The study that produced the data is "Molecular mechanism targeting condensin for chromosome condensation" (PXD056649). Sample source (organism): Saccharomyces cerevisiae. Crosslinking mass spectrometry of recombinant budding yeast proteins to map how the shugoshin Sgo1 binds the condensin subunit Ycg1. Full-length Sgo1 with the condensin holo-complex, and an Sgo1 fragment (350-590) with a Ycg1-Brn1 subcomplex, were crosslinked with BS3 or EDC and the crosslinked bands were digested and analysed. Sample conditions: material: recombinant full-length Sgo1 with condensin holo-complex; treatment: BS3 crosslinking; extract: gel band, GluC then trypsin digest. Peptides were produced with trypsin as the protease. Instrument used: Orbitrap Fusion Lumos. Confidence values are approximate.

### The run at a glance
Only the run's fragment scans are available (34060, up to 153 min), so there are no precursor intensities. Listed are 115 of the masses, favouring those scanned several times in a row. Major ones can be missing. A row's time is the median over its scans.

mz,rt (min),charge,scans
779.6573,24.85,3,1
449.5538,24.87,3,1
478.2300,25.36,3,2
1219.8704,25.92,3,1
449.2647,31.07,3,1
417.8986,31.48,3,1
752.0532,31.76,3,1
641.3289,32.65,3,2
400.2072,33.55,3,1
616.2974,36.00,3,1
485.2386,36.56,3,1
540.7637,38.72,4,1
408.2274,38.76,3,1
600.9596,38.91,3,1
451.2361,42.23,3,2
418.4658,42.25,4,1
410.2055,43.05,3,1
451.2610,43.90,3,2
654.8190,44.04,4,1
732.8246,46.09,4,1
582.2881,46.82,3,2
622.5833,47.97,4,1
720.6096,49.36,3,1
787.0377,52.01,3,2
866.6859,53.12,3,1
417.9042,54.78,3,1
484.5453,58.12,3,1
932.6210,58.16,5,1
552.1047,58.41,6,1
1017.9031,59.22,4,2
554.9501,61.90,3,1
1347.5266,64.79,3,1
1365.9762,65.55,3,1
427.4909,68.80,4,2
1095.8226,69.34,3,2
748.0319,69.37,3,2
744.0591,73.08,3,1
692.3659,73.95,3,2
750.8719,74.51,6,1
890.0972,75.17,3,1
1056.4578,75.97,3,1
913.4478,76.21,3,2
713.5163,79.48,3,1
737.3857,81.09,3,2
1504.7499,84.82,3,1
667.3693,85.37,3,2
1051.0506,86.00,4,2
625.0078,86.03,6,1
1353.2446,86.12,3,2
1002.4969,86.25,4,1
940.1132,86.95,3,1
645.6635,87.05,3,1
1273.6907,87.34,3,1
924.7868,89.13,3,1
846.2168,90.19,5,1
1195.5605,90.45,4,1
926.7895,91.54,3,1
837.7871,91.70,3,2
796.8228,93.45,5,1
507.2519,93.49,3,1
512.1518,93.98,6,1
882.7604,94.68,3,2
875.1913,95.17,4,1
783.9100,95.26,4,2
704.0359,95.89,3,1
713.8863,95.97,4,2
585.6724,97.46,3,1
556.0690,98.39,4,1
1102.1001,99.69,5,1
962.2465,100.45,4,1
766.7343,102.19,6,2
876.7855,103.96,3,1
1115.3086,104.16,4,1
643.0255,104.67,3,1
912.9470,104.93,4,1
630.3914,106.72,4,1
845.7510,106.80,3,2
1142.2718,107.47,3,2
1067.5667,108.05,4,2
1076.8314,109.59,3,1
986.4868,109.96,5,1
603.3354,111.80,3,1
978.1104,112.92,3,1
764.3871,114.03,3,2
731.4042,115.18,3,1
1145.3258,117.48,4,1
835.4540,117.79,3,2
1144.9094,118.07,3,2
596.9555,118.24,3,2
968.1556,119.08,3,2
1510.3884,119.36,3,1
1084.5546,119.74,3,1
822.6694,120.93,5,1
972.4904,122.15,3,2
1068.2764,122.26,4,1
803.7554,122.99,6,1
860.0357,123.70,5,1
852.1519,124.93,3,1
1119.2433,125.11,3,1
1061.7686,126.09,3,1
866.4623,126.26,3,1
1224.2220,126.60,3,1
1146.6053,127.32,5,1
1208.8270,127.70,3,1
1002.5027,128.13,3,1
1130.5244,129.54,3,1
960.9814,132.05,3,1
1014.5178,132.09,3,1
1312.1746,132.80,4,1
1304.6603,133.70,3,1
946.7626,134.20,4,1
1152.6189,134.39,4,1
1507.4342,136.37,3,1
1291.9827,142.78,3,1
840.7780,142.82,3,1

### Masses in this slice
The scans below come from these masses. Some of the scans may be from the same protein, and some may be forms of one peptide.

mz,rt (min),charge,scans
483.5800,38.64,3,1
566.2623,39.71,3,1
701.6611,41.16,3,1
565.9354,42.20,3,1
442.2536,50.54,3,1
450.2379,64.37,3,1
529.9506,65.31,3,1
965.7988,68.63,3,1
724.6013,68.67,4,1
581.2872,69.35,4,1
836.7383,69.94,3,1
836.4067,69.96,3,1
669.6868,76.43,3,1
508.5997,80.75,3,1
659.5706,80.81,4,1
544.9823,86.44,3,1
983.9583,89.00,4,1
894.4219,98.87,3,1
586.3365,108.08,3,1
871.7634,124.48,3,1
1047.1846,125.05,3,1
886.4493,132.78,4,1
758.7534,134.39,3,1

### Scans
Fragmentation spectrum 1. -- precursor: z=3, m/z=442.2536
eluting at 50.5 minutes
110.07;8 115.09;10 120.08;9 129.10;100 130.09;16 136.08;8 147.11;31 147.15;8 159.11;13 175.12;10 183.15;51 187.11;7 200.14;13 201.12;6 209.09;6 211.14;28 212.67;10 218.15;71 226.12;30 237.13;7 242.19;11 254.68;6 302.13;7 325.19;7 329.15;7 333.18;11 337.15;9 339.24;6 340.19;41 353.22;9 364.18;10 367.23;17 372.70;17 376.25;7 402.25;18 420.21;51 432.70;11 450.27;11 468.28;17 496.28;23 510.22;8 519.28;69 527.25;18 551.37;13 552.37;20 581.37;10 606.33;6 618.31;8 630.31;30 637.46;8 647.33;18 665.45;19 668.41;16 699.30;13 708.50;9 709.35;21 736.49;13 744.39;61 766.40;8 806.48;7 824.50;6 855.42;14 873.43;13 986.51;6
Peak annotations: {"147.11": "y1", "218.15": "y2", "333.18": "y3", "420.21": "y4", "519.28": "y5", "647.33": "y6", "744.39": "y7", "372.70": "y7^2+", "873.43": "y8", "986.51": "y9", "606.33": "y11^2+", "242.19": "b2", "339.24": "b3", "581.37": "b5", "806.48": "b7", "129.10": "y1-H2O", "130.09": "y1-NH3", "200.14": "y2-H2O", "201.12": "y2-NH3", "630.31": "y6-NH3", "364.18": "y7-NH3^2+", "855.42": "y8-H2O", "159.11": "internal VS-CO", "183.15": "internal PI-CO", "187.11": "internal VS", "211.14": "internal PI", "226.12": "internal PQ", "302.13": "internal VSD", "325.19": "internal PQV", "340.19": "internal PIE", "468.28": "internal KPIE", "527.25": "internal PQVSD"}
Suggested sequence: IKPIEPQVSDAK
Confidence: 0.99
Protein: UBP3-associated protein BRE5 (BRE5, P53741)

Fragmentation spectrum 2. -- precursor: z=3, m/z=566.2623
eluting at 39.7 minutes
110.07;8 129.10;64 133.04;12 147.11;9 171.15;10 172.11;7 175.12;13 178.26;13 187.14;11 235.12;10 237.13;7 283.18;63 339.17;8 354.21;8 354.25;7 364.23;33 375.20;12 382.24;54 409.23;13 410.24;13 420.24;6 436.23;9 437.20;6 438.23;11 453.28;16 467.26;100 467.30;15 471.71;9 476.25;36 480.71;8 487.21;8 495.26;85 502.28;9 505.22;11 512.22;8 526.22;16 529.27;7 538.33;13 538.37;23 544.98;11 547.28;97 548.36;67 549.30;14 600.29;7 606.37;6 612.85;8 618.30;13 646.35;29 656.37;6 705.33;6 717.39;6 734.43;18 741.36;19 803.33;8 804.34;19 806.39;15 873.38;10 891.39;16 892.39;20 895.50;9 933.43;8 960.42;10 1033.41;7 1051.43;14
Peak annotations: {"175.12": "y1", "375.20": "y3", "476.25": "y4", "547.28": "y5", "646.35": "y6", "806.39": "y7", "505.22": "b4", "618.30": "b5", "705.33": "b6", "891.39": "b8", "1051.43": "b9", "526.22": "b9^2+", "529.27": "y5-H2O", "487.21": "b4-H2O", "600.29": "b5-H2O", "873.38": "b8-H2O", "437.20": "b8-H2O^2+", "1033.41": "b9-H2O", "110.07": "Imm-H", "133.04": "Imm-C(cam)"}
Suggested sequence: ETHHISGEC(cam)VATAER
Confidence: 0.99
Protein: Argininosuccinate lyase (ARG4, P04076)

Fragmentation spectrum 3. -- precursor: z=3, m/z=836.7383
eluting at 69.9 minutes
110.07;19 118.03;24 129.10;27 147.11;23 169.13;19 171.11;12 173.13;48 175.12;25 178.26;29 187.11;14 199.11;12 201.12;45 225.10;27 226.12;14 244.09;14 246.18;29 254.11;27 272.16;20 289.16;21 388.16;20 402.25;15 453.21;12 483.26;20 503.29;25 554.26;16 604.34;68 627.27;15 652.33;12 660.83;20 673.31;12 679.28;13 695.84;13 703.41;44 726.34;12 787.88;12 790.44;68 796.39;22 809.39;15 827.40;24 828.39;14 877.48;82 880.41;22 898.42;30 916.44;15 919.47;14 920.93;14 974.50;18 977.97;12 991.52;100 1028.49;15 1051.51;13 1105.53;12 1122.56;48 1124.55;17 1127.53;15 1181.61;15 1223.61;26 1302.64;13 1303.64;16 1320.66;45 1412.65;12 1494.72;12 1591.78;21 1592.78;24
Peak annotations: {"175.12": "y1", "289.16": "y2", "402.25": "y3", "503.29": "y4", "604.34": "y5", "703.41": "y6", "790.44": "y7", "877.48": "y8", "991.52": "y9", "1122.56": "y10", "1223.61": "y11", "1320.66": "y12", "660.83": "y12^2+", "1494.72": "y14", "1591.78": "y15", "796.39": "y15^2+", "201.12": "b2", "272.16": "b3", "673.31": "b7", "916.44": "b10", "974.50": "y9-NH3", "1105.53": "y10-NH3", "1302.64": "y12-H2O", "1303.64": "y12-NH3", "652.33": "y12-NH3^2+", "695.84": "y13-NH3^2+", "787.88": "y15-NH3^2+", "726.34": "b8-H2O", "827.40": "b9-H2O", "898.42": "b10-H2O", "173.13": "a2", "171.11": "internal VA", "187.11": "internal SV", "199.11": "internal PT", "244.09": "internal DQ", "1592.78": "y15 isotope"}
Suggested sequence: TVAADQSATAPSSPTMNSSVTTINR at M+1
Confidence: 0.99
Protein: Activator of SKN7 protein 10 (ASK10, P48361)

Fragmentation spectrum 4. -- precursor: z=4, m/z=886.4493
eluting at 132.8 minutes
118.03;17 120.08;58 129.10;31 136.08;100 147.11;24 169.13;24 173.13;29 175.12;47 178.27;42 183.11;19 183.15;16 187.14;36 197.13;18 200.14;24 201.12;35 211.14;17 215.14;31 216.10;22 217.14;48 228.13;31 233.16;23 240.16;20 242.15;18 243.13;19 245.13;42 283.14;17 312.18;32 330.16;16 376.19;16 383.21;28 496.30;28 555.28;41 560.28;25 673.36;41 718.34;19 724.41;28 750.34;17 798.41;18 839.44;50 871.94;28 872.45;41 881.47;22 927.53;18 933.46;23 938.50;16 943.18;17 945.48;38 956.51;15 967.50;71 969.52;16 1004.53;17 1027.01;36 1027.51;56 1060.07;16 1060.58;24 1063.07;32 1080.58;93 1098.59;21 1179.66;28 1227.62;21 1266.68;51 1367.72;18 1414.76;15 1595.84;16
Peak annotations: {"175.12": "y1", "312.18": "y2", "383.21": "y3", "496.30": "y4", "724.41": "y6", "839.44": "y7", "967.50": "y8", "1080.58": "y9", "1266.68": "y11", "1367.72": "y12", "798.41": "y14^2+", "871.94": "y15^2+", "945.48": "y16^2+", "1027.01": "y17^2+", "245.13": "b2", "673.36": "b6", "956.51": "b9", "1098.59": "b11", "1227.62": "b12", "938.50": "b9-H2O", "217.14": "a2", "169.13": "internal VP-CO", "173.13": "internal IS-CO", "183.11": "internal IS-H2O", "197.13": "internal VP", "201.12": "internal IS", "216.10": "internal NT", "242.15": "internal IQ", "330.16": "internal ISE", "555.28": "internal PSVAAE", "120.08": "Imm-F", "136.08": "Imm-Y", "872.45": "y15^2+ isotope", "1027.51": "y17^2+ isotope"}
Suggested sequence: IMISEVPSVAAEYVYFFNNTSVIQDEVLAHR at M+1
Confidence: 0.99
Protein: DNA-directed RNA polymerases I and III subunit RPAC1 (RPC40, P07703)

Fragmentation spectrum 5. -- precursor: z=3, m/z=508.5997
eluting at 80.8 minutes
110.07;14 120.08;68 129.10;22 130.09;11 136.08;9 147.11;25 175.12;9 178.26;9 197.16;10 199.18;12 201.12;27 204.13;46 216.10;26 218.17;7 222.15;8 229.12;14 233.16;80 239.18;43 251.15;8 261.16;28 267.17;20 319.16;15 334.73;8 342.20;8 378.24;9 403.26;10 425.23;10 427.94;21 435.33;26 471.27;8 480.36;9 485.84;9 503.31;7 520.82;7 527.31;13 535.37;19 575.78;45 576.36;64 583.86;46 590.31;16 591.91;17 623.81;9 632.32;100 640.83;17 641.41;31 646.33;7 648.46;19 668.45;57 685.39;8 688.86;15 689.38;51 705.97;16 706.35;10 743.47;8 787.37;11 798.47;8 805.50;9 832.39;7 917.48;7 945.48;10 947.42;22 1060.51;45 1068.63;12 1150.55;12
Peak annotations: {"147.11": "y1", "204.13": "y2", "319.16": "y3", "425.23": "y7^2+", "1150.55": "y10", "575.78": "y10^2+", "632.32": "y11^2+", "688.86": "y12^2+", "261.16": "b2", "945.48": "b8", "129.10": "y1-H2O", "130.09": "y1-NH3", "233.16": "a2", "917.48": "a8", "120.08": "Imm-F"}
Suggested sequence: FLLGEDNRFIDGK
Confidence: 0.99
Protein: GID complex subunit 1 (VID30, P53076)

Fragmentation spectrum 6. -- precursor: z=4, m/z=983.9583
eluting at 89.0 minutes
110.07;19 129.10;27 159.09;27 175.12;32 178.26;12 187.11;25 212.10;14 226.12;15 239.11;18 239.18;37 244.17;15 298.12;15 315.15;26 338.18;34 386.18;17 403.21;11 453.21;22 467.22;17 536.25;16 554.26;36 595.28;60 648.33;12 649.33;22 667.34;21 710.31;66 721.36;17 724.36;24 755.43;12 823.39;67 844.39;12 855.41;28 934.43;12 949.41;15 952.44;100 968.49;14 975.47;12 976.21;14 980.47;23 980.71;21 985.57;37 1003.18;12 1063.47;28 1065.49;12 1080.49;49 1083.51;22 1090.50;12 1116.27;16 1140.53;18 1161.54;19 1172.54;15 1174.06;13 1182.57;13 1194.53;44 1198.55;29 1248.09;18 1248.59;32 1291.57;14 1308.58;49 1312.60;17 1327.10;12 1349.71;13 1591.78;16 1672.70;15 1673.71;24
Peak annotations: {"175.12": "y1", "467.22": "y3", "949.41": "y7", "1672.70": "y13", "1161.54": "y19^2+", "315.15": "b2", "386.18": "b3", "298.12": "b2-NH3", "110.07": "Imm-H", "159.09": "Imm-W", "1673.71": "y13 isotope"}
Suggested sequence: WQAQPNNSLQLSQDGITHLQPNPDYHSYMTYER at M+1
Confidence: 0.55
Protein: GID complex subunit 1 (VID30, P53076), if the peptide is right

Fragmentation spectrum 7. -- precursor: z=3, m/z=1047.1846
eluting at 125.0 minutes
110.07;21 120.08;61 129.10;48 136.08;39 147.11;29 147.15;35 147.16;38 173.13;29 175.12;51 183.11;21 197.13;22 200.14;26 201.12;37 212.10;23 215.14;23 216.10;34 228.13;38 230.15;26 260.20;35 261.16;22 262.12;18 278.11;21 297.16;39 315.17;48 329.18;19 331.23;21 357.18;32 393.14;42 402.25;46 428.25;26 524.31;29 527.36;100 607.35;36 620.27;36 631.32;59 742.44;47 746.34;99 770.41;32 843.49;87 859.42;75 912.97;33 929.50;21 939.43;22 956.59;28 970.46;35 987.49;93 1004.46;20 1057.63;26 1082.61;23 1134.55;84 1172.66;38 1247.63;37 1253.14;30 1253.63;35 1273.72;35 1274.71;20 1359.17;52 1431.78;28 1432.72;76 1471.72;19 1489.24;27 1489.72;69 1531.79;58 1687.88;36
Peak annotations: {"147.11": "y1", "260.20": "y2", "331.23": "y3", "527.36": "y5", "742.44": "y7", "843.49": "y8", "956.59": "y9", "1057.63": "y10", "1172.66": "y11", "1273.72": "y12", "1431.78": "y14", "278.11": "b2", "393.14": "b3", "620.27": "b5", "1004.46": "b9", "129.10": "y1-H2O", "120.08": "Imm-F", "136.08": "Imm-Y"}
Suggested sequence: YNDLNPVGMGAFGLVC(cam)SATDTLTSQPVAIK
Confidence: 0.99
Protein: Mitogen-activated protein kinase HOG1 (HOG1, P32485)

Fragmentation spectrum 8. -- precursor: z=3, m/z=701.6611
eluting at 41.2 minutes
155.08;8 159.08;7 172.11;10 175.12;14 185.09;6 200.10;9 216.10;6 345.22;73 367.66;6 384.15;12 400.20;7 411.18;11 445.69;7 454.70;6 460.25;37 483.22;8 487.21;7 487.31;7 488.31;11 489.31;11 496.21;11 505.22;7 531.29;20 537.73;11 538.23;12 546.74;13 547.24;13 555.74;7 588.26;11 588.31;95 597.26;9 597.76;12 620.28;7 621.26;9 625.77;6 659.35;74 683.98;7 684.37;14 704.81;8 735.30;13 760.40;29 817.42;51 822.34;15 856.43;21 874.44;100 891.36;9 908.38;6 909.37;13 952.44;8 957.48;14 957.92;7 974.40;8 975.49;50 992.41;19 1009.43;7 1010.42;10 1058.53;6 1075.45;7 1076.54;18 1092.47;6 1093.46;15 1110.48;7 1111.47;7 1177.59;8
Peak annotations: {"175.12": "y1", "345.22": "y3", "460.25": "y4", "531.29": "y5", "588.31": "y6", "659.35": "y7", "760.40": "y8", "817.42": "y9", "874.44": "y10", "975.49": "y11", "1076.54": "y12", "1177.59": "y13", "952.44": "y20^2+", "200.10": "b2", "908.38": "b20^2+", "400.20": "y9-H2O^2+", "856.43": "y10-H2O", "957.48": "y11-H2O", "1058.53": "y12-H2O", "384.15": "b4-H2O", "483.22": "b5-H2O", "620.28": "b6-H2O", "621.26": "b6-NH3", "735.30": "b7-NH3", "367.66": "b7-H2O^2+", "822.34": "b8-NH3", "411.18": "b8-H2O^2+", "909.37": "b9-NH3", "454.70": "b9-H2O^2+", "1009.43": "b10-H2O", "1010.42": "b10-NH3", "505.22": "b10-H2O^2+", "1110.48": "b11-H2O", "1111.47": "b11-NH3", "555.74": "b11-H2O^2+", "172.11": "a2", "159.08": "internal AS", "216.10": "internal TGG"}
Suggested sequence: QASDVHNSSTTTGGTAGAN(deam)GIR
Confidence: 0.98
Protein: Activator of SKN7 protein 10 (ASK10, P48361)

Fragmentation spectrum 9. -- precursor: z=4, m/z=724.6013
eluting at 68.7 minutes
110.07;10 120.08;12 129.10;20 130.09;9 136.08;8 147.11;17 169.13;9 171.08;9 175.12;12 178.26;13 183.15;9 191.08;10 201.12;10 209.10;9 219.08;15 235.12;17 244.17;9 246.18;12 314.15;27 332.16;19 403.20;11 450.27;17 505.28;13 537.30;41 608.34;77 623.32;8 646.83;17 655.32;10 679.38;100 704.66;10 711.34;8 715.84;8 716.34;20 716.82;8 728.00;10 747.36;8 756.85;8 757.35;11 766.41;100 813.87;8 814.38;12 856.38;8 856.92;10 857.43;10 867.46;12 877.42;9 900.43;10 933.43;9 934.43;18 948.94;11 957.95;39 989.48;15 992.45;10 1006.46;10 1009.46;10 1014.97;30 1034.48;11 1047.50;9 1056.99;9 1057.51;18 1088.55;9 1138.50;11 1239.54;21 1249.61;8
Peak annotations: {"147.11": "y1", "246.18": "y2", "450.27": "y4", "537.30": "y5", "608.34": "y6", "679.38": "y7", "766.41": "y8", "867.46": "y9", "219.08": "b2", "332.16": "b3", "403.20": "b4", "1057.51": "b9", "856.92": "b15^2+", "900.43": "b16^2+", "957.95": "b17^2+", "1014.97": "b18^2+", "129.10": "y1-H2O", "130.09": "y1-NH3", "314.15": "b3-H2O", "948.94": "b17-H2O^2+", "1006.46": "b18-NH3^2+", "1056.99": "b19-NH3^2+", "191.08": "a2", "201.12": "internal SL", "235.12": "internal PH", "655.32": "internal PHEYK", "110.07": "Imm-H", "120.08": "Imm-F", "136.08": "Imm-Y"}
Suggested sequence: MSLAPHEYKPVQTTESDNTSAASGFVK
Confidence: 0.99
Protein: Activator of SKN7 protein 10 (ASK10, P48361)

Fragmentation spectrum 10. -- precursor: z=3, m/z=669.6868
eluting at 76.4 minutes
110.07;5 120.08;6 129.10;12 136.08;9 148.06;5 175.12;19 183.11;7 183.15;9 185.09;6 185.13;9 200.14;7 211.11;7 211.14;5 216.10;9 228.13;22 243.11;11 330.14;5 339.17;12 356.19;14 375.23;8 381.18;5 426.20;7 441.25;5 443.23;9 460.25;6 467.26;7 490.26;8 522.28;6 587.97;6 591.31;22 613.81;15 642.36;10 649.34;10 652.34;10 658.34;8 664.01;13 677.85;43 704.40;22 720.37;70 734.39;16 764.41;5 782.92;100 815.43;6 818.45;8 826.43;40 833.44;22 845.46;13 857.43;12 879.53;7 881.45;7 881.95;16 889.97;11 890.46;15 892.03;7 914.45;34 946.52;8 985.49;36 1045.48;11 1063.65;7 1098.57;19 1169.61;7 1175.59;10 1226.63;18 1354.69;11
Peak annotations: {"175.12": "y1", "460.25": "y4", "720.37": "y6", "857.43": "y7", "914.45": "y8", "985.49": "y9", "1098.57": "y10", "1169.61": "y11", "1226.63": "y12", "613.81": "y12^2+", "649.34": "y13^2+", "1354.69": "y14", "677.85": "y14^2+", "734.39": "y15^2+", "782.92": "y16^2+", "826.43": "y17^2+", "890.46": "y18^2+", "228.13": "b2", "356.19": "b3", "443.23": "b4", "881.45": "y18-H2O^2+", "881.95": "y18-NH3^2+", "211.11": "b2-NH3", "339.17": "b3-NH3", "426.20": "b4-NH3", "200.14": "a2", "664.01": "precursor-NH3^3+", "183.15": "internal PL-CO", "185.09": "internal SP", "185.13": "internal AL", "211.14": "internal PL", "216.10": "internal QS", "243.11": "internal NQ", "330.14": "internal NQS", "467.26": "internal PLGAGA", "110.07": "Imm-H", "136.08": "Imm-Y"}
Suggested sequence: LNQSPLGAGALAGHPYGIDR
Confidence: 0.99
Protein: Argininosuccinate lyase (ARG4, P04076)

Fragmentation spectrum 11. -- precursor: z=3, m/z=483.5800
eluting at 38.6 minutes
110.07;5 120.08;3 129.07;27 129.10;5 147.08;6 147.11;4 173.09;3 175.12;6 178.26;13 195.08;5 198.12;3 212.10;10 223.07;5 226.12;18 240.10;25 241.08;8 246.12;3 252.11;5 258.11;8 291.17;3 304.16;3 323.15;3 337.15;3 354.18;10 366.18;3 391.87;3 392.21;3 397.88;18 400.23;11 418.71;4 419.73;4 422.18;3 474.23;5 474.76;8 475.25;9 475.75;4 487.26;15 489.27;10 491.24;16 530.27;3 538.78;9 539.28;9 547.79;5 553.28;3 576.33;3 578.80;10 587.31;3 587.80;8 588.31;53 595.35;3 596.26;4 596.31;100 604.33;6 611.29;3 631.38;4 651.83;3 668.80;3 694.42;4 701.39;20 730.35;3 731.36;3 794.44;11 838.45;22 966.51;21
Peak annotations: {"175.12": "y1", "400.23": "y3", "487.26": "y4", "588.31": "y5", "701.39": "y6", "838.45": "y7", "419.73": "y7^2+", "966.51": "y8", "547.79": "y9^2+", "596.31": "y10^2+", "397.88": "y10^3+", "258.11": "b2", "474.76": "y8-H2O^2+", "538.78": "y9-H2O^2+", "539.28": "y9-NH3^2+", "587.31": "y10-H2O^2+", "587.80": "y10-NH3^2+", "651.83": "y11-NH3^2+", "240.10": "b2-H2O", "241.08": "b2-NH3", "337.15": "b3-H2O", "198.12": "internal QP-CO", "226.12": "internal QP", "354.18": "internal QPQ", "491.24": "internal PQQH", "110.07": "Imm-H"}
Suggested sequence: EQPQQHITSPQR
Confidence: 0.99
Protein: Uncharacterized transcriptional regulatory protein YLR278C (YLR278C, Q05854)

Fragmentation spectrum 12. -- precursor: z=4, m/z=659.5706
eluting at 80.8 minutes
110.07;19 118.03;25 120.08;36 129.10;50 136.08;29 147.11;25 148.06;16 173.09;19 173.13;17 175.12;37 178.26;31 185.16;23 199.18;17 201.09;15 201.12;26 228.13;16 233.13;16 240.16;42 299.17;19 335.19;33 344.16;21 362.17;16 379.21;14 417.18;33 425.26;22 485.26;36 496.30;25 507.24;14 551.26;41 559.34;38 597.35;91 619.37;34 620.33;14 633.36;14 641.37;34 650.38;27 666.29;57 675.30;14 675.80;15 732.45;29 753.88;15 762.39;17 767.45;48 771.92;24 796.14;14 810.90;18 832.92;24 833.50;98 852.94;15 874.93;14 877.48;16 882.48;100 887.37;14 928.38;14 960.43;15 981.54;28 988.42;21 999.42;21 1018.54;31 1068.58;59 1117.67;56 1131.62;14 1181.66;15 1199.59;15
Peak annotations: {"175.12": "y1", "379.21": "y3", "551.26": "y5", "666.29": "y6", "928.38": "y8", "999.42": "y9", "201.09": "b2", "762.39": "b13^2+", "173.09": "a2", "110.07": "Imm-H", "120.08": "Imm-F", "136.08": "Imm-Y"}
Suggested sequence: AEKPQYIHIQNNSLADFDGN(deam)GFR
Confidence: 0.85
Protein: Activator of SKN7 protein 10 (ASK10, P48361)

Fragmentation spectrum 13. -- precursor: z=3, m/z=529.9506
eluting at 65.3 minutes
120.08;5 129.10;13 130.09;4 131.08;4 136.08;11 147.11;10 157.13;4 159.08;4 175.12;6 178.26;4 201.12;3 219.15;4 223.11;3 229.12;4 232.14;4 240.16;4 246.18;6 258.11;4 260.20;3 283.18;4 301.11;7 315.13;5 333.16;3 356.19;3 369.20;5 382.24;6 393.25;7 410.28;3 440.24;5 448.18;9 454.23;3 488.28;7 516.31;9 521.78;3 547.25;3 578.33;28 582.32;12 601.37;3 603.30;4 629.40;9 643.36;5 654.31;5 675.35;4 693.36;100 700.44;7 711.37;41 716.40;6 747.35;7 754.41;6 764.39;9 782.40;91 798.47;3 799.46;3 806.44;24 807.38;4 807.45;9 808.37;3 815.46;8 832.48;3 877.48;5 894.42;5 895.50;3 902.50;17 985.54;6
Peak annotations: {"147.11": "y1", "246.18": "y2", "393.25": "y3", "578.33": "y5", "693.36": "y6", "806.44": "y7", "877.48": "y8", "410.28": "b4", "582.32": "b6", "711.37": "b7", "356.19": "b7^2+", "782.40": "b8", "129.10": "y1-H2O", "130.09": "y1-NH3", "675.35": "y6-H2O", "764.39": "b8-H2O", "754.41": "a8", "201.12": "internal ID-CO", "229.12": "internal ID", "301.11": "internal DGQ", "333.16": "internal GQF", "448.18": "internal DGQF", "454.23": "internal PLAGD", "120.08": "Imm-F"}
Suggested sequence: KPLAGDEAIDGQFVK
Confidence: 0.99
Protein: Activator of SKN7 protein 10 (ASK10, P48361)

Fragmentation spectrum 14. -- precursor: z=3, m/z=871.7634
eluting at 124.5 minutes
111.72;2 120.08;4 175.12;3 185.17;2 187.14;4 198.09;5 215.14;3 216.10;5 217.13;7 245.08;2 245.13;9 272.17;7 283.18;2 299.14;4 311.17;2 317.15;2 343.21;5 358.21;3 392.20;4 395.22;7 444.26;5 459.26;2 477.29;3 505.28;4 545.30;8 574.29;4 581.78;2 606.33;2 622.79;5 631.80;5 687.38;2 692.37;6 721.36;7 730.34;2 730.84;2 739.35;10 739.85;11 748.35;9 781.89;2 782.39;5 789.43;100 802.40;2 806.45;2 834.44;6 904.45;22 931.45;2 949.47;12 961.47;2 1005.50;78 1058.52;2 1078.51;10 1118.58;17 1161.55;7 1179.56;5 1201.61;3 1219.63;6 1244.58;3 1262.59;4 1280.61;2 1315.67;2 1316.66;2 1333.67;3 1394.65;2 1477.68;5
Peak annotations: {"175.12": "y1", "272.17": "y2", "343.21": "y3", "444.26": "y4", "545.30": "y5", "692.37": "y6", "789.43": "y7", "395.22": "y7^2+", "904.45": "y8", "1005.50": "y9", "1118.58": "y10", "1219.63": "y11", "1333.67": "y12", "245.13": "b2", "392.20": "b3", "505.28": "b4", "606.33": "b5", "721.36": "b6", "834.44": "b7", "949.47": "b8", "1078.51": "b9", "1179.56": "b10", "1280.61": "b11", "1394.65": "b12", "1201.61": "y11-H2O", "1315.67": "y12-H2O", "1316.66": "y12-NH3", "1161.55": "b10-H2O", "1262.59": "b11-H2O", "1477.68": "b13-H2O", "217.13": "a2", "477.29": "a4", "187.14": "internal LT-CO", "198.09": "internal TN-H2O", "215.14": "internal LT", "216.10": "internal TN", "245.08": "internal DE", "299.14": "internal TTN-H2O", "317.15": "internal TTN", "358.21": "internal PFL", "459.26": "internal PFLT", "574.29": "internal PFLTD", "120.08": "Imm-F"}
Suggested sequence: FPFLTDIDETTNTITDPFTTAPR
Confidence: 0.99
Protein: Activator of SKN7 protein 10 (ASK10, P48361)

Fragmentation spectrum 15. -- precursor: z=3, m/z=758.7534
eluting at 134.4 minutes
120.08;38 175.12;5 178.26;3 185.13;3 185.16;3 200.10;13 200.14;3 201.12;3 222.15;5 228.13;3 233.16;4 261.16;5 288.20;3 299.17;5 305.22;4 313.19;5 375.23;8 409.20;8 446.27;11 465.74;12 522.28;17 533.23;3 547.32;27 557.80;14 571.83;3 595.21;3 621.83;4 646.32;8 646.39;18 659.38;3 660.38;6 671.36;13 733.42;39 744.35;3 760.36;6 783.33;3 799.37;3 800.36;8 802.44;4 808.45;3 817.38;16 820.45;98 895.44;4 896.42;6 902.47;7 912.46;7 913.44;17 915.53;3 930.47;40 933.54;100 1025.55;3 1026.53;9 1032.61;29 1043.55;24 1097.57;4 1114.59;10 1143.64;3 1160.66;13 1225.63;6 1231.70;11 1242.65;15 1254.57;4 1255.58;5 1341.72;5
Peak annotations: {"175.12": "y1", "288.20": "y2", "375.23": "y3", "446.27": "y4", "547.32": "y5", "646.39": "y6", "733.42": "y7", "820.45": "y8", "933.54": "y9", "1032.61": "y10", "1160.66": "y11", "1231.70": "y12", "533.23": "b5", "646.32": "b6", "760.36": "b7", "817.38": "b8", "930.47": "b9", "1043.55": "b10", "1114.59": "b11", "1242.65": "b12", "1341.72": "b13", "802.44": "y8-H2O", "915.53": "y9-H2O", "1143.64": "y11-NH3", "571.83": "y11-H2O^2+", "799.37": "b8-H2O", "800.36": "b8-NH3", "912.46": "b9-H2O", "913.44": "b9-NH3", "1025.55": "b10-H2O", "1026.53": "b10-NH3", "1097.57": "b11-NH3", "1225.63": "b12-NH3", "902.47": "a9", "185.13": "internal IA", "200.10": "internal AQ", "200.14": "internal NL-CO", "201.12": "internal IS", "228.13": "internal NL", "299.17": "internal AQV", "313.19": "internal IAQ", "120.08": "Imm-F"}
Suggested sequence: PSFSNLNGLIAQVISSVTASLR
Confidence: 0.99
Protein: Tubulin alpha-3 chain (TUB3, P09734)

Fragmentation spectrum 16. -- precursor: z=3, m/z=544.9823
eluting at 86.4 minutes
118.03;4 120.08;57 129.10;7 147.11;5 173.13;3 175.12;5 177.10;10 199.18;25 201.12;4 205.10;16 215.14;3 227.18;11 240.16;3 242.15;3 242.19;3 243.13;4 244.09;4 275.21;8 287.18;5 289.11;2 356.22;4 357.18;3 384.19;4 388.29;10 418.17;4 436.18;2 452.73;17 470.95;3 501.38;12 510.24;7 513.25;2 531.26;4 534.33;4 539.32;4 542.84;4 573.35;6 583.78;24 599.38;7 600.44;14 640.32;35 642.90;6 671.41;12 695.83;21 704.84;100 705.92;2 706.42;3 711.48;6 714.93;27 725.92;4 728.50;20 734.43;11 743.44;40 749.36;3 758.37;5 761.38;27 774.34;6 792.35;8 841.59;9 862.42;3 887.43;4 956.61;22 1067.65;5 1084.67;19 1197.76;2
Peak annotations: {"147.11": "y1", "275.21": "y2", "388.29": "y3", "501.38": "y4", "600.44": "y5", "728.50": "y6", "841.59": "y7", "956.61": "y8", "1084.67": "y9", "542.84": "y9^2+", "1197.76": "y10", "599.38": "y10^2+", "642.90": "y11^2+", "671.41": "y12^2+", "714.93": "y13^2+", "743.44": "y14^2+", "205.10": "b2", "436.18": "b5", "792.35": "b8", "129.10": "y1-H2O", "711.48": "y6-NH3", "1067.65": "y9-NH3", "534.33": "y9-NH3^2+", "705.92": "y13-H2O^2+", "706.42": "y13-NH3^2+", "734.43": "y14-H2O^2+", "418.17": "b5-H2O", "531.26": "b6-H2O", "774.34": "b8-H2O", "887.43": "b9-H2O", "177.10": "a2", "173.13": "internal SI-CO", "199.18": "internal IL-CO", "201.12": "internal SI", "227.18": "internal IL", "242.15": "internal IQ", "242.19": "internal LK", "244.09": "internal QD", "289.11": "internal GSGS", "357.18": "internal IQD", "120.08": "Imm-F"}
Suggested sequence: FGSGSIQDIQVILKK
Confidence: 0.99
Protein: Activator of SKN7 protein 10 (ASK10, P48361) (or a close relative)

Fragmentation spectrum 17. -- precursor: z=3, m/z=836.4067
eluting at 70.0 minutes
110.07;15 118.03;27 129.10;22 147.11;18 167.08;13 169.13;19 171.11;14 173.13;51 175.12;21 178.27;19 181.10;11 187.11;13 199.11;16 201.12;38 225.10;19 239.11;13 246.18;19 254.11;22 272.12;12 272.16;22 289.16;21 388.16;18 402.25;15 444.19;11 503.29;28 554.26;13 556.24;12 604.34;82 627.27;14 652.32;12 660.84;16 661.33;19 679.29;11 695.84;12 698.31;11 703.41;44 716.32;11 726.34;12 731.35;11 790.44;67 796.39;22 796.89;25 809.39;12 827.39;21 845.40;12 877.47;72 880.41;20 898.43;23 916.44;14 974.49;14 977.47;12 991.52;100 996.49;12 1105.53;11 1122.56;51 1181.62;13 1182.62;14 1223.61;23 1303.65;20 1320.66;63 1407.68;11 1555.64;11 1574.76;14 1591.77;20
Peak annotations: {"175.12": "y1", "289.16": "y2", "402.25": "y3", "503.29": "y4", "604.34": "y5", "703.41": "y6", "790.44": "y7", "877.47": "y8", "991.52": "y9", "1122.56": "y10", "1223.61": "y11", "1320.66": "y12", "660.84": "y12^2+", "1407.68": "y13", "1591.77": "y15", "796.39": "y15^2+", "201.12": "b2", "272.16": "b3", "845.40": "b9", "916.44": "b10", "974.49": "y9-NH3", "1105.53": "y10-NH3", "652.32": "y12-NH3^2+", "726.34": "b8-H2O", "827.39": "b9-H2O", "898.43": "b10-H2O", "173.13": "a2", "171.11": "internal VA", "181.10": "internal PT-H2O", "187.11": "internal SV", "199.11": "internal PT", "254.11": "internal PSS-H2O", "272.12": "internal PSS", "444.19": "internal PTMN", "661.33": "y12^2+ isotope", "796.89": "y15^2+ isotope"}
Suggested sequence: TVAADQSATAPSSPTMNSSVTTINR
Confidence: 0.99
Protein: Activator of SKN7 protein 10 (ASK10, P48361)

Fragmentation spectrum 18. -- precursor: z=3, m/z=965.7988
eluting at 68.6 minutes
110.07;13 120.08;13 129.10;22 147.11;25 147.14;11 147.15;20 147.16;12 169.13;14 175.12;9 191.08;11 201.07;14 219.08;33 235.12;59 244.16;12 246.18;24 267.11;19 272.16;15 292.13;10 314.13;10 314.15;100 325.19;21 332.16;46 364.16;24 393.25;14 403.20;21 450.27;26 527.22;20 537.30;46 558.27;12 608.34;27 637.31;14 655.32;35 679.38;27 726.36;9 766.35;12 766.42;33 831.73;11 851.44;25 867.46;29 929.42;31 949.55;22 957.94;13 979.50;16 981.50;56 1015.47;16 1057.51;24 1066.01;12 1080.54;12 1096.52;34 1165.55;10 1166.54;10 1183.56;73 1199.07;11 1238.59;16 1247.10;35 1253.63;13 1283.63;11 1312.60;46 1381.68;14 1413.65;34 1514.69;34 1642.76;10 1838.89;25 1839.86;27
Same neutral mass as scan 9, in a different charge state and at about the same time. Shared peaks include that scan's y1, y2, y4, y5, y6, y7, y8 and y9.
Peak annotations: {"147.11": "y1", "246.18": "y2", "393.25": "y3", "450.27": "y4", "537.30": "y5", "608.34": "y6", "679.38": "y7", "766.42": "y8", "867.46": "y9", "981.50": "y10", "1096.52": "y11", "1183.56": "y12", "1312.60": "y13", "1413.65": "y14", "1514.69": "y15", "1642.76": "y16", "1838.89": "y18", "1247.10": "y23^2+", "219.08": "b2", "332.16": "b3", "403.20": "b4", "637.31": "b6", "766.35": "b7", "929.42": "b8", "1057.51": "b9", "1253.63": "b11", "1381.68": "b12", "957.94": "b17^2+", "129.10": "y1-H2O", "1165.55": "y12-H2O", "1166.54": "y12-NH3", "1238.59": "y23-NH3^2+", "201.07": "b2-H2O", "314.15": "b3-H2O", "191.08": "a2", "235.12": "internal PH", "267.11": "internal HE", "272.16": "internal SLA", "292.13": "internal SGF", "325.19": "internal PVQ", "364.16": "internal PHE", "527.22": "internal PHEY", "558.27": "internal HEYK", "655.32": "internal PHEYK", "110.07": "Imm-H", "120.08": "Imm-F"}
Suggested sequence: MSLAPHEYKPVQTTESDNTSAASGFVK
Confidence: 0.99
Protein: Activator of SKN7 protein 10 (ASK10, P48361)

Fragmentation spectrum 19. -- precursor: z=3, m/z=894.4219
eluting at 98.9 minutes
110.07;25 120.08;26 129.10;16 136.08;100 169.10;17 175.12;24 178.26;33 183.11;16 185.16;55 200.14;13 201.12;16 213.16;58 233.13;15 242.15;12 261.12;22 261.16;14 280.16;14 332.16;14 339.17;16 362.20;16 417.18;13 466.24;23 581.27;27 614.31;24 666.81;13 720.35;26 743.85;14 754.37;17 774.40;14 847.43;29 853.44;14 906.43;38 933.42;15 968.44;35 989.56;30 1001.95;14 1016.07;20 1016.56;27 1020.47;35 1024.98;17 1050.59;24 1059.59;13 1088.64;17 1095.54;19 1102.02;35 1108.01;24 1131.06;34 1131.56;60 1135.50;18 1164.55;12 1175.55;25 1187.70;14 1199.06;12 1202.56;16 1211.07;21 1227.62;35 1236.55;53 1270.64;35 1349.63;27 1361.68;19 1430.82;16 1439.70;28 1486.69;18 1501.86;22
Peak annotations: {"175.12": "y1", "466.24": "y3", "581.27": "y4", "906.43": "y7", "1020.47": "y8", "1135.50": "y9", "1236.55": "y10", "1349.63": "y11", "1486.69": "y12", "743.85": "y12^2+", "1001.95": "y17^2+", "1102.02": "y19^2+", "1175.55": "y20^2+", "1211.07": "y21^2+", "261.12": "b2", "332.16": "b3", "666.81": "b12^2+", "1202.56": "y21-NH3^2+", "233.13": "a2", "110.07": "Imm-H", "120.08": "Imm-F", "136.08": "Imm-Y"}
Suggested sequence: YPAFSINSDTVHLTDNPLDDYQR
Confidence: 0.99
Protein: Transcriptional repressor XBP1 (XBP1, P40489)

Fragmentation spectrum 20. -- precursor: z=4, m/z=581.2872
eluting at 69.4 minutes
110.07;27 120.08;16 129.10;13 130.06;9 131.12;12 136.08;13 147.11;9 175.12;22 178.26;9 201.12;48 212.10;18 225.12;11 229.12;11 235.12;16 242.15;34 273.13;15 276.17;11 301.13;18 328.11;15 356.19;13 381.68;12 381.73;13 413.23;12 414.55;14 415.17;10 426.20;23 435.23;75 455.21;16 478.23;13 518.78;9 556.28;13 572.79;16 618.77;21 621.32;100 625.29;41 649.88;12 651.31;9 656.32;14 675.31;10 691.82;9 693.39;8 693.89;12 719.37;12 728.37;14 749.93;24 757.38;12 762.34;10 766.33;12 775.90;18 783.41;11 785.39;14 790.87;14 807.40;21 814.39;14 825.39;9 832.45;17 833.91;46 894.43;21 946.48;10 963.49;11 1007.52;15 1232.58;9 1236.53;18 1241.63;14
Peak annotations: {"175.12": "y1", "435.23": "y3", "651.31": "y5", "766.33": "y6", "894.43": "y7", "1007.52": "y8", "572.79": "y9^2+", "1241.63": "y10", "621.32": "y10^2+", "414.55": "y10^3+", "728.37": "y12^2+", "785.39": "y13^2+", "833.91": "y14^2+", "556.28": "y14^3+", "242.15": "b2", "356.19": "b3", "656.32": "b5", "719.37": "y12-H2O^2+", "825.39": "y14-NH3^2+", "225.12": "b2-NH3", "212.10": "internal NP", "235.12": "internal PH", "273.13": "internal NW-CO", "301.13": "internal NW", "415.17": "internal NWN", "426.20": "internal PNVD", "110.07": "Imm-H", "136.08": "Imm-Y"}
Suggested sequence: LQNWNPNVDPHIKDTDPYR
Confidence: 0.99
Protein: U1 small nuclear ribonucleoprotein 70 kDa homolog (SNP1, Q00916)

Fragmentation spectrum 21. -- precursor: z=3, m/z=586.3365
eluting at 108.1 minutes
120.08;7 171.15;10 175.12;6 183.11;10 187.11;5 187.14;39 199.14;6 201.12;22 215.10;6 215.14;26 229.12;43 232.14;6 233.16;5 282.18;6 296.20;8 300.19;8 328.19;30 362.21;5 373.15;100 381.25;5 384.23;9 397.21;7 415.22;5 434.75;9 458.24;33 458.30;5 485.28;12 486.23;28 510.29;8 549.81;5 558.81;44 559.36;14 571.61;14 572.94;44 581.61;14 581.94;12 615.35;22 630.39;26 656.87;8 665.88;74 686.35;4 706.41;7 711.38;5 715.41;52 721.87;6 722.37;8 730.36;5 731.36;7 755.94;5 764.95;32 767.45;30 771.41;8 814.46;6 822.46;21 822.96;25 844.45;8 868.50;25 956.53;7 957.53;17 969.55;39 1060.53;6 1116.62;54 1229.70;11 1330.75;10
Peak annotations: {"175.12": "y1", "232.14": "y2", "458.30": "y4", "559.36": "y5", "630.39": "y6", "767.45": "y7", "384.23": "y7^2+", "868.50": "y8", "434.75": "y8^2+", "969.55": "y9", "485.28": "y9^2+", "1116.62": "y10", "558.81": "y10^2+", "1229.70": "y11", "615.35": "y11^2+", "1330.75": "y12", "665.88": "y12^2+", "715.41": "y13^2+", "764.95": "y14^2+", "822.46": "y15^2+", "229.12": "b2", "328.19": "b3", "549.81": "y10-H2O^2+", "656.87": "y12-H2O^2+", "706.41": "y13-H2O^2+", "755.94": "y14-H2O^2+", "510.29": "b5-H2O", "201.12": "a2", "300.19": "a3", "171.15": "internal VV-CO", "187.11": "internal DV-CO", "187.14": "internal TI-CO", "199.14": "internal VV", "215.10": "internal DV", "215.14": "internal TI", "362.21": "internal TIF", "415.22": "internal DVVT", "120.08": "Imm-F", "822.96": "y15^2+ isotope"}
Suggested sequence: IDVVTIFTTHATLLGR
Confidence: 0.99
Protein: Glycogen [starch] synthase isoform 2 (GSY2, P27472) (or a close relative)

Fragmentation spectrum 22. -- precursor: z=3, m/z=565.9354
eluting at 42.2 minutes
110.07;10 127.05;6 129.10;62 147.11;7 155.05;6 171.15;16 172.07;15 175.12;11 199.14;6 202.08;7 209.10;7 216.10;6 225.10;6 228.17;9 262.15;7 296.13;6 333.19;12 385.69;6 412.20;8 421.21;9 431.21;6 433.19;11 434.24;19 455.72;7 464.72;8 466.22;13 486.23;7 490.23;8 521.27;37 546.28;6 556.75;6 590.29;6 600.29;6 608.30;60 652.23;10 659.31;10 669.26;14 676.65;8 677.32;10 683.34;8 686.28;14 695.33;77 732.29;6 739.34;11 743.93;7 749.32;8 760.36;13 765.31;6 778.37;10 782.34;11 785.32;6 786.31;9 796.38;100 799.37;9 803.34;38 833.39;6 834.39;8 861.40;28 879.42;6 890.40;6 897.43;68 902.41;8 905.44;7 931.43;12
Peak annotations: {"175.12": "y1", "262.15": "y2", "333.19": "y3", "434.24": "y4", "521.27": "y5", "608.30": "y6", "695.33": "y7", "796.38": "y8", "897.43": "y9", "172.07": "b2", "686.28": "b7", "799.37": "b8", "590.29": "y6-H2O", "677.32": "y7-H2O", "778.37": "y8-H2O", "879.42": "y9-H2O", "155.05": "b2-NH3", "669.26": "b7-NH3", "782.34": "b8-NH3", "202.08": "internal NS"}
Suggested sequence: GNNSAQNLTTSSSTASR
Confidence: 0.99
Protein: Activator of SKN7 protein 10 (ASK10, P48361)

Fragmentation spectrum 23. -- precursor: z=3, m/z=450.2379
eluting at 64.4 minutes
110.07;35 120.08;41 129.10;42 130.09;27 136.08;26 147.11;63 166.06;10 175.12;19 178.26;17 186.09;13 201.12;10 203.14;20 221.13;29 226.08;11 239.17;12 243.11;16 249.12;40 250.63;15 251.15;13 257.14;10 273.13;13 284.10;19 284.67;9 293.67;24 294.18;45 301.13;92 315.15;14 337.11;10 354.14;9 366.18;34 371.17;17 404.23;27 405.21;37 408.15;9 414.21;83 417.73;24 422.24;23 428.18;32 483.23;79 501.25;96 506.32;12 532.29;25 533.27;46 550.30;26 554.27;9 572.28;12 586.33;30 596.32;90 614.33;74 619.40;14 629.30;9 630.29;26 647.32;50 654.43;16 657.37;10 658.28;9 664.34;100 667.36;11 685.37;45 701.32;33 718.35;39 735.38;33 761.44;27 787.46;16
Peak annotations: {"147.11": "y1", "294.18": "y2", "422.24": "y3", "550.30": "y4", "664.34": "y5", "735.38": "y6", "301.13": "b2", "414.21": "b3", "501.25": "b4", "614.33": "b5", "685.37": "b6", "129.10": "y1-H2O", "130.09": "y1-NH3", "404.23": "y3-H2O", "405.21": "y3-NH3", "532.29": "y4-H2O", "533.27": "y4-NH3", "647.32": "y5-NH3", "718.35": "y6-NH3", "483.23": "b4-H2O", "596.32": "b5-H2O", "667.36": "b6-H2O", "273.13": "a2", "586.33": "a5", "657.37": "a6", "186.09": "internal AN", "201.12": "internal LS", "243.11": "internal NQ", "251.15": "internal HL", "371.17": "internal NQQ", "110.07": "Imm-H", "120.08": "Imm-F", "136.08": "Imm-Y"}
Suggested sequence: YHLSLANQQFK
Confidence: 0.99
Protein: Activator of SKN7 protein 10 (ASK10, P48361)

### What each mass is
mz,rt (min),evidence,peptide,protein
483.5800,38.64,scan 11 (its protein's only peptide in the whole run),EQPQQHITSPQR,YLR278C (rests on one peptide)
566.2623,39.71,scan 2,ETHHISGEC(cam)VATAER,ARG4
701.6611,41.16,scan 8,QASDVHNSSTTTGGTAGAN(deam)GIR,ASK10
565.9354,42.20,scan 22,GNNSAQNLTTSSSTASR,ASK10
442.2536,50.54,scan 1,IKPIEPQVSDAK,BRE5
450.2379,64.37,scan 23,YHLSLANQQFK,ASK10
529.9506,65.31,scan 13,KPLAGDEAIDGQFVK,ASK10
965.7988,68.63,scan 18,MSLAPHEYKPVQTTESDNTSAASGFVK,ASK10
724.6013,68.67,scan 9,MSLAPHEYKPVQTTESDNTSAASGFVK,ASK10
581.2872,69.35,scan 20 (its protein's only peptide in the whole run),LQNWNPNVDPHIKDTDPYR,SNP1 (rests on one peptide)
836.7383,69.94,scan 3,TVAADQSATAPSSPTMNSSVTTINR at M+1,ASK10
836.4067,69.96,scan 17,TVAADQSATAPSSPTMNSSVTTINR,ASK10
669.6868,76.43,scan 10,LNQSPLGAGALAGHPYGIDR,ARG4
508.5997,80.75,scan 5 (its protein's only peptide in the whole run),FLLGEDNRFIDGK,VID30 (rests on one peptide)
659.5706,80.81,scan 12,AEKPQYIHIQNNSLADFDGN(deam)GFR,ASK10
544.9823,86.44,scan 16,FGSGSIQDIQVILKK,ASK10 (or a close relative)
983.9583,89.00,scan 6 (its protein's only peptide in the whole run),WQAQPNNSLQLSQDGITHLQPNPDYHSYMTYER at M+1 (uncertain),"VID30, if the peptide is right (rests on one peptide)"
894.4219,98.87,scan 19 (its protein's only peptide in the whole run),YPAFSINSDTVHLTDNPLDDYQR,XBP1 (rests on one peptide)
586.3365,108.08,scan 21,IDVVTIFTTHATLLGR,GSY2 (or a close relative)
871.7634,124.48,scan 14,FPFLTDIDETTNTITDPFTTAPR,ASK10
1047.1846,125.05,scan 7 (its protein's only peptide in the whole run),YNDLNPVGMGAFGLVC(cam)SATDTLTSQPVAIK,HOG1 (rests on one peptide)
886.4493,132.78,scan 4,IMISEVPSVAAEYVYFFNNTSVIQDEVLAHR at M+1,RPC40
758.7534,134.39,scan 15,PSFSNLNGLIAQVISSVTASLR,TUB3

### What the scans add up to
- Scans 2 and 10: 2 peptides of Argininosuccinate lyase (ARG4, P04076). These scans cover residues 196-215 and 388-402 of its 463 residues.
- Scans 3, 8, 9, 12, 13, 14, 16, 17, 18, 22 and 23: 9 peptides of Activator of SKN7 protein 10 (ASK10, P48361). These scans cover residues 96-110, 158-180, 222-274, 558-579, 781-803, 1009-1033 and 1067-1083 of its 1146 residues. 1 of the peptides could also come from a close relative.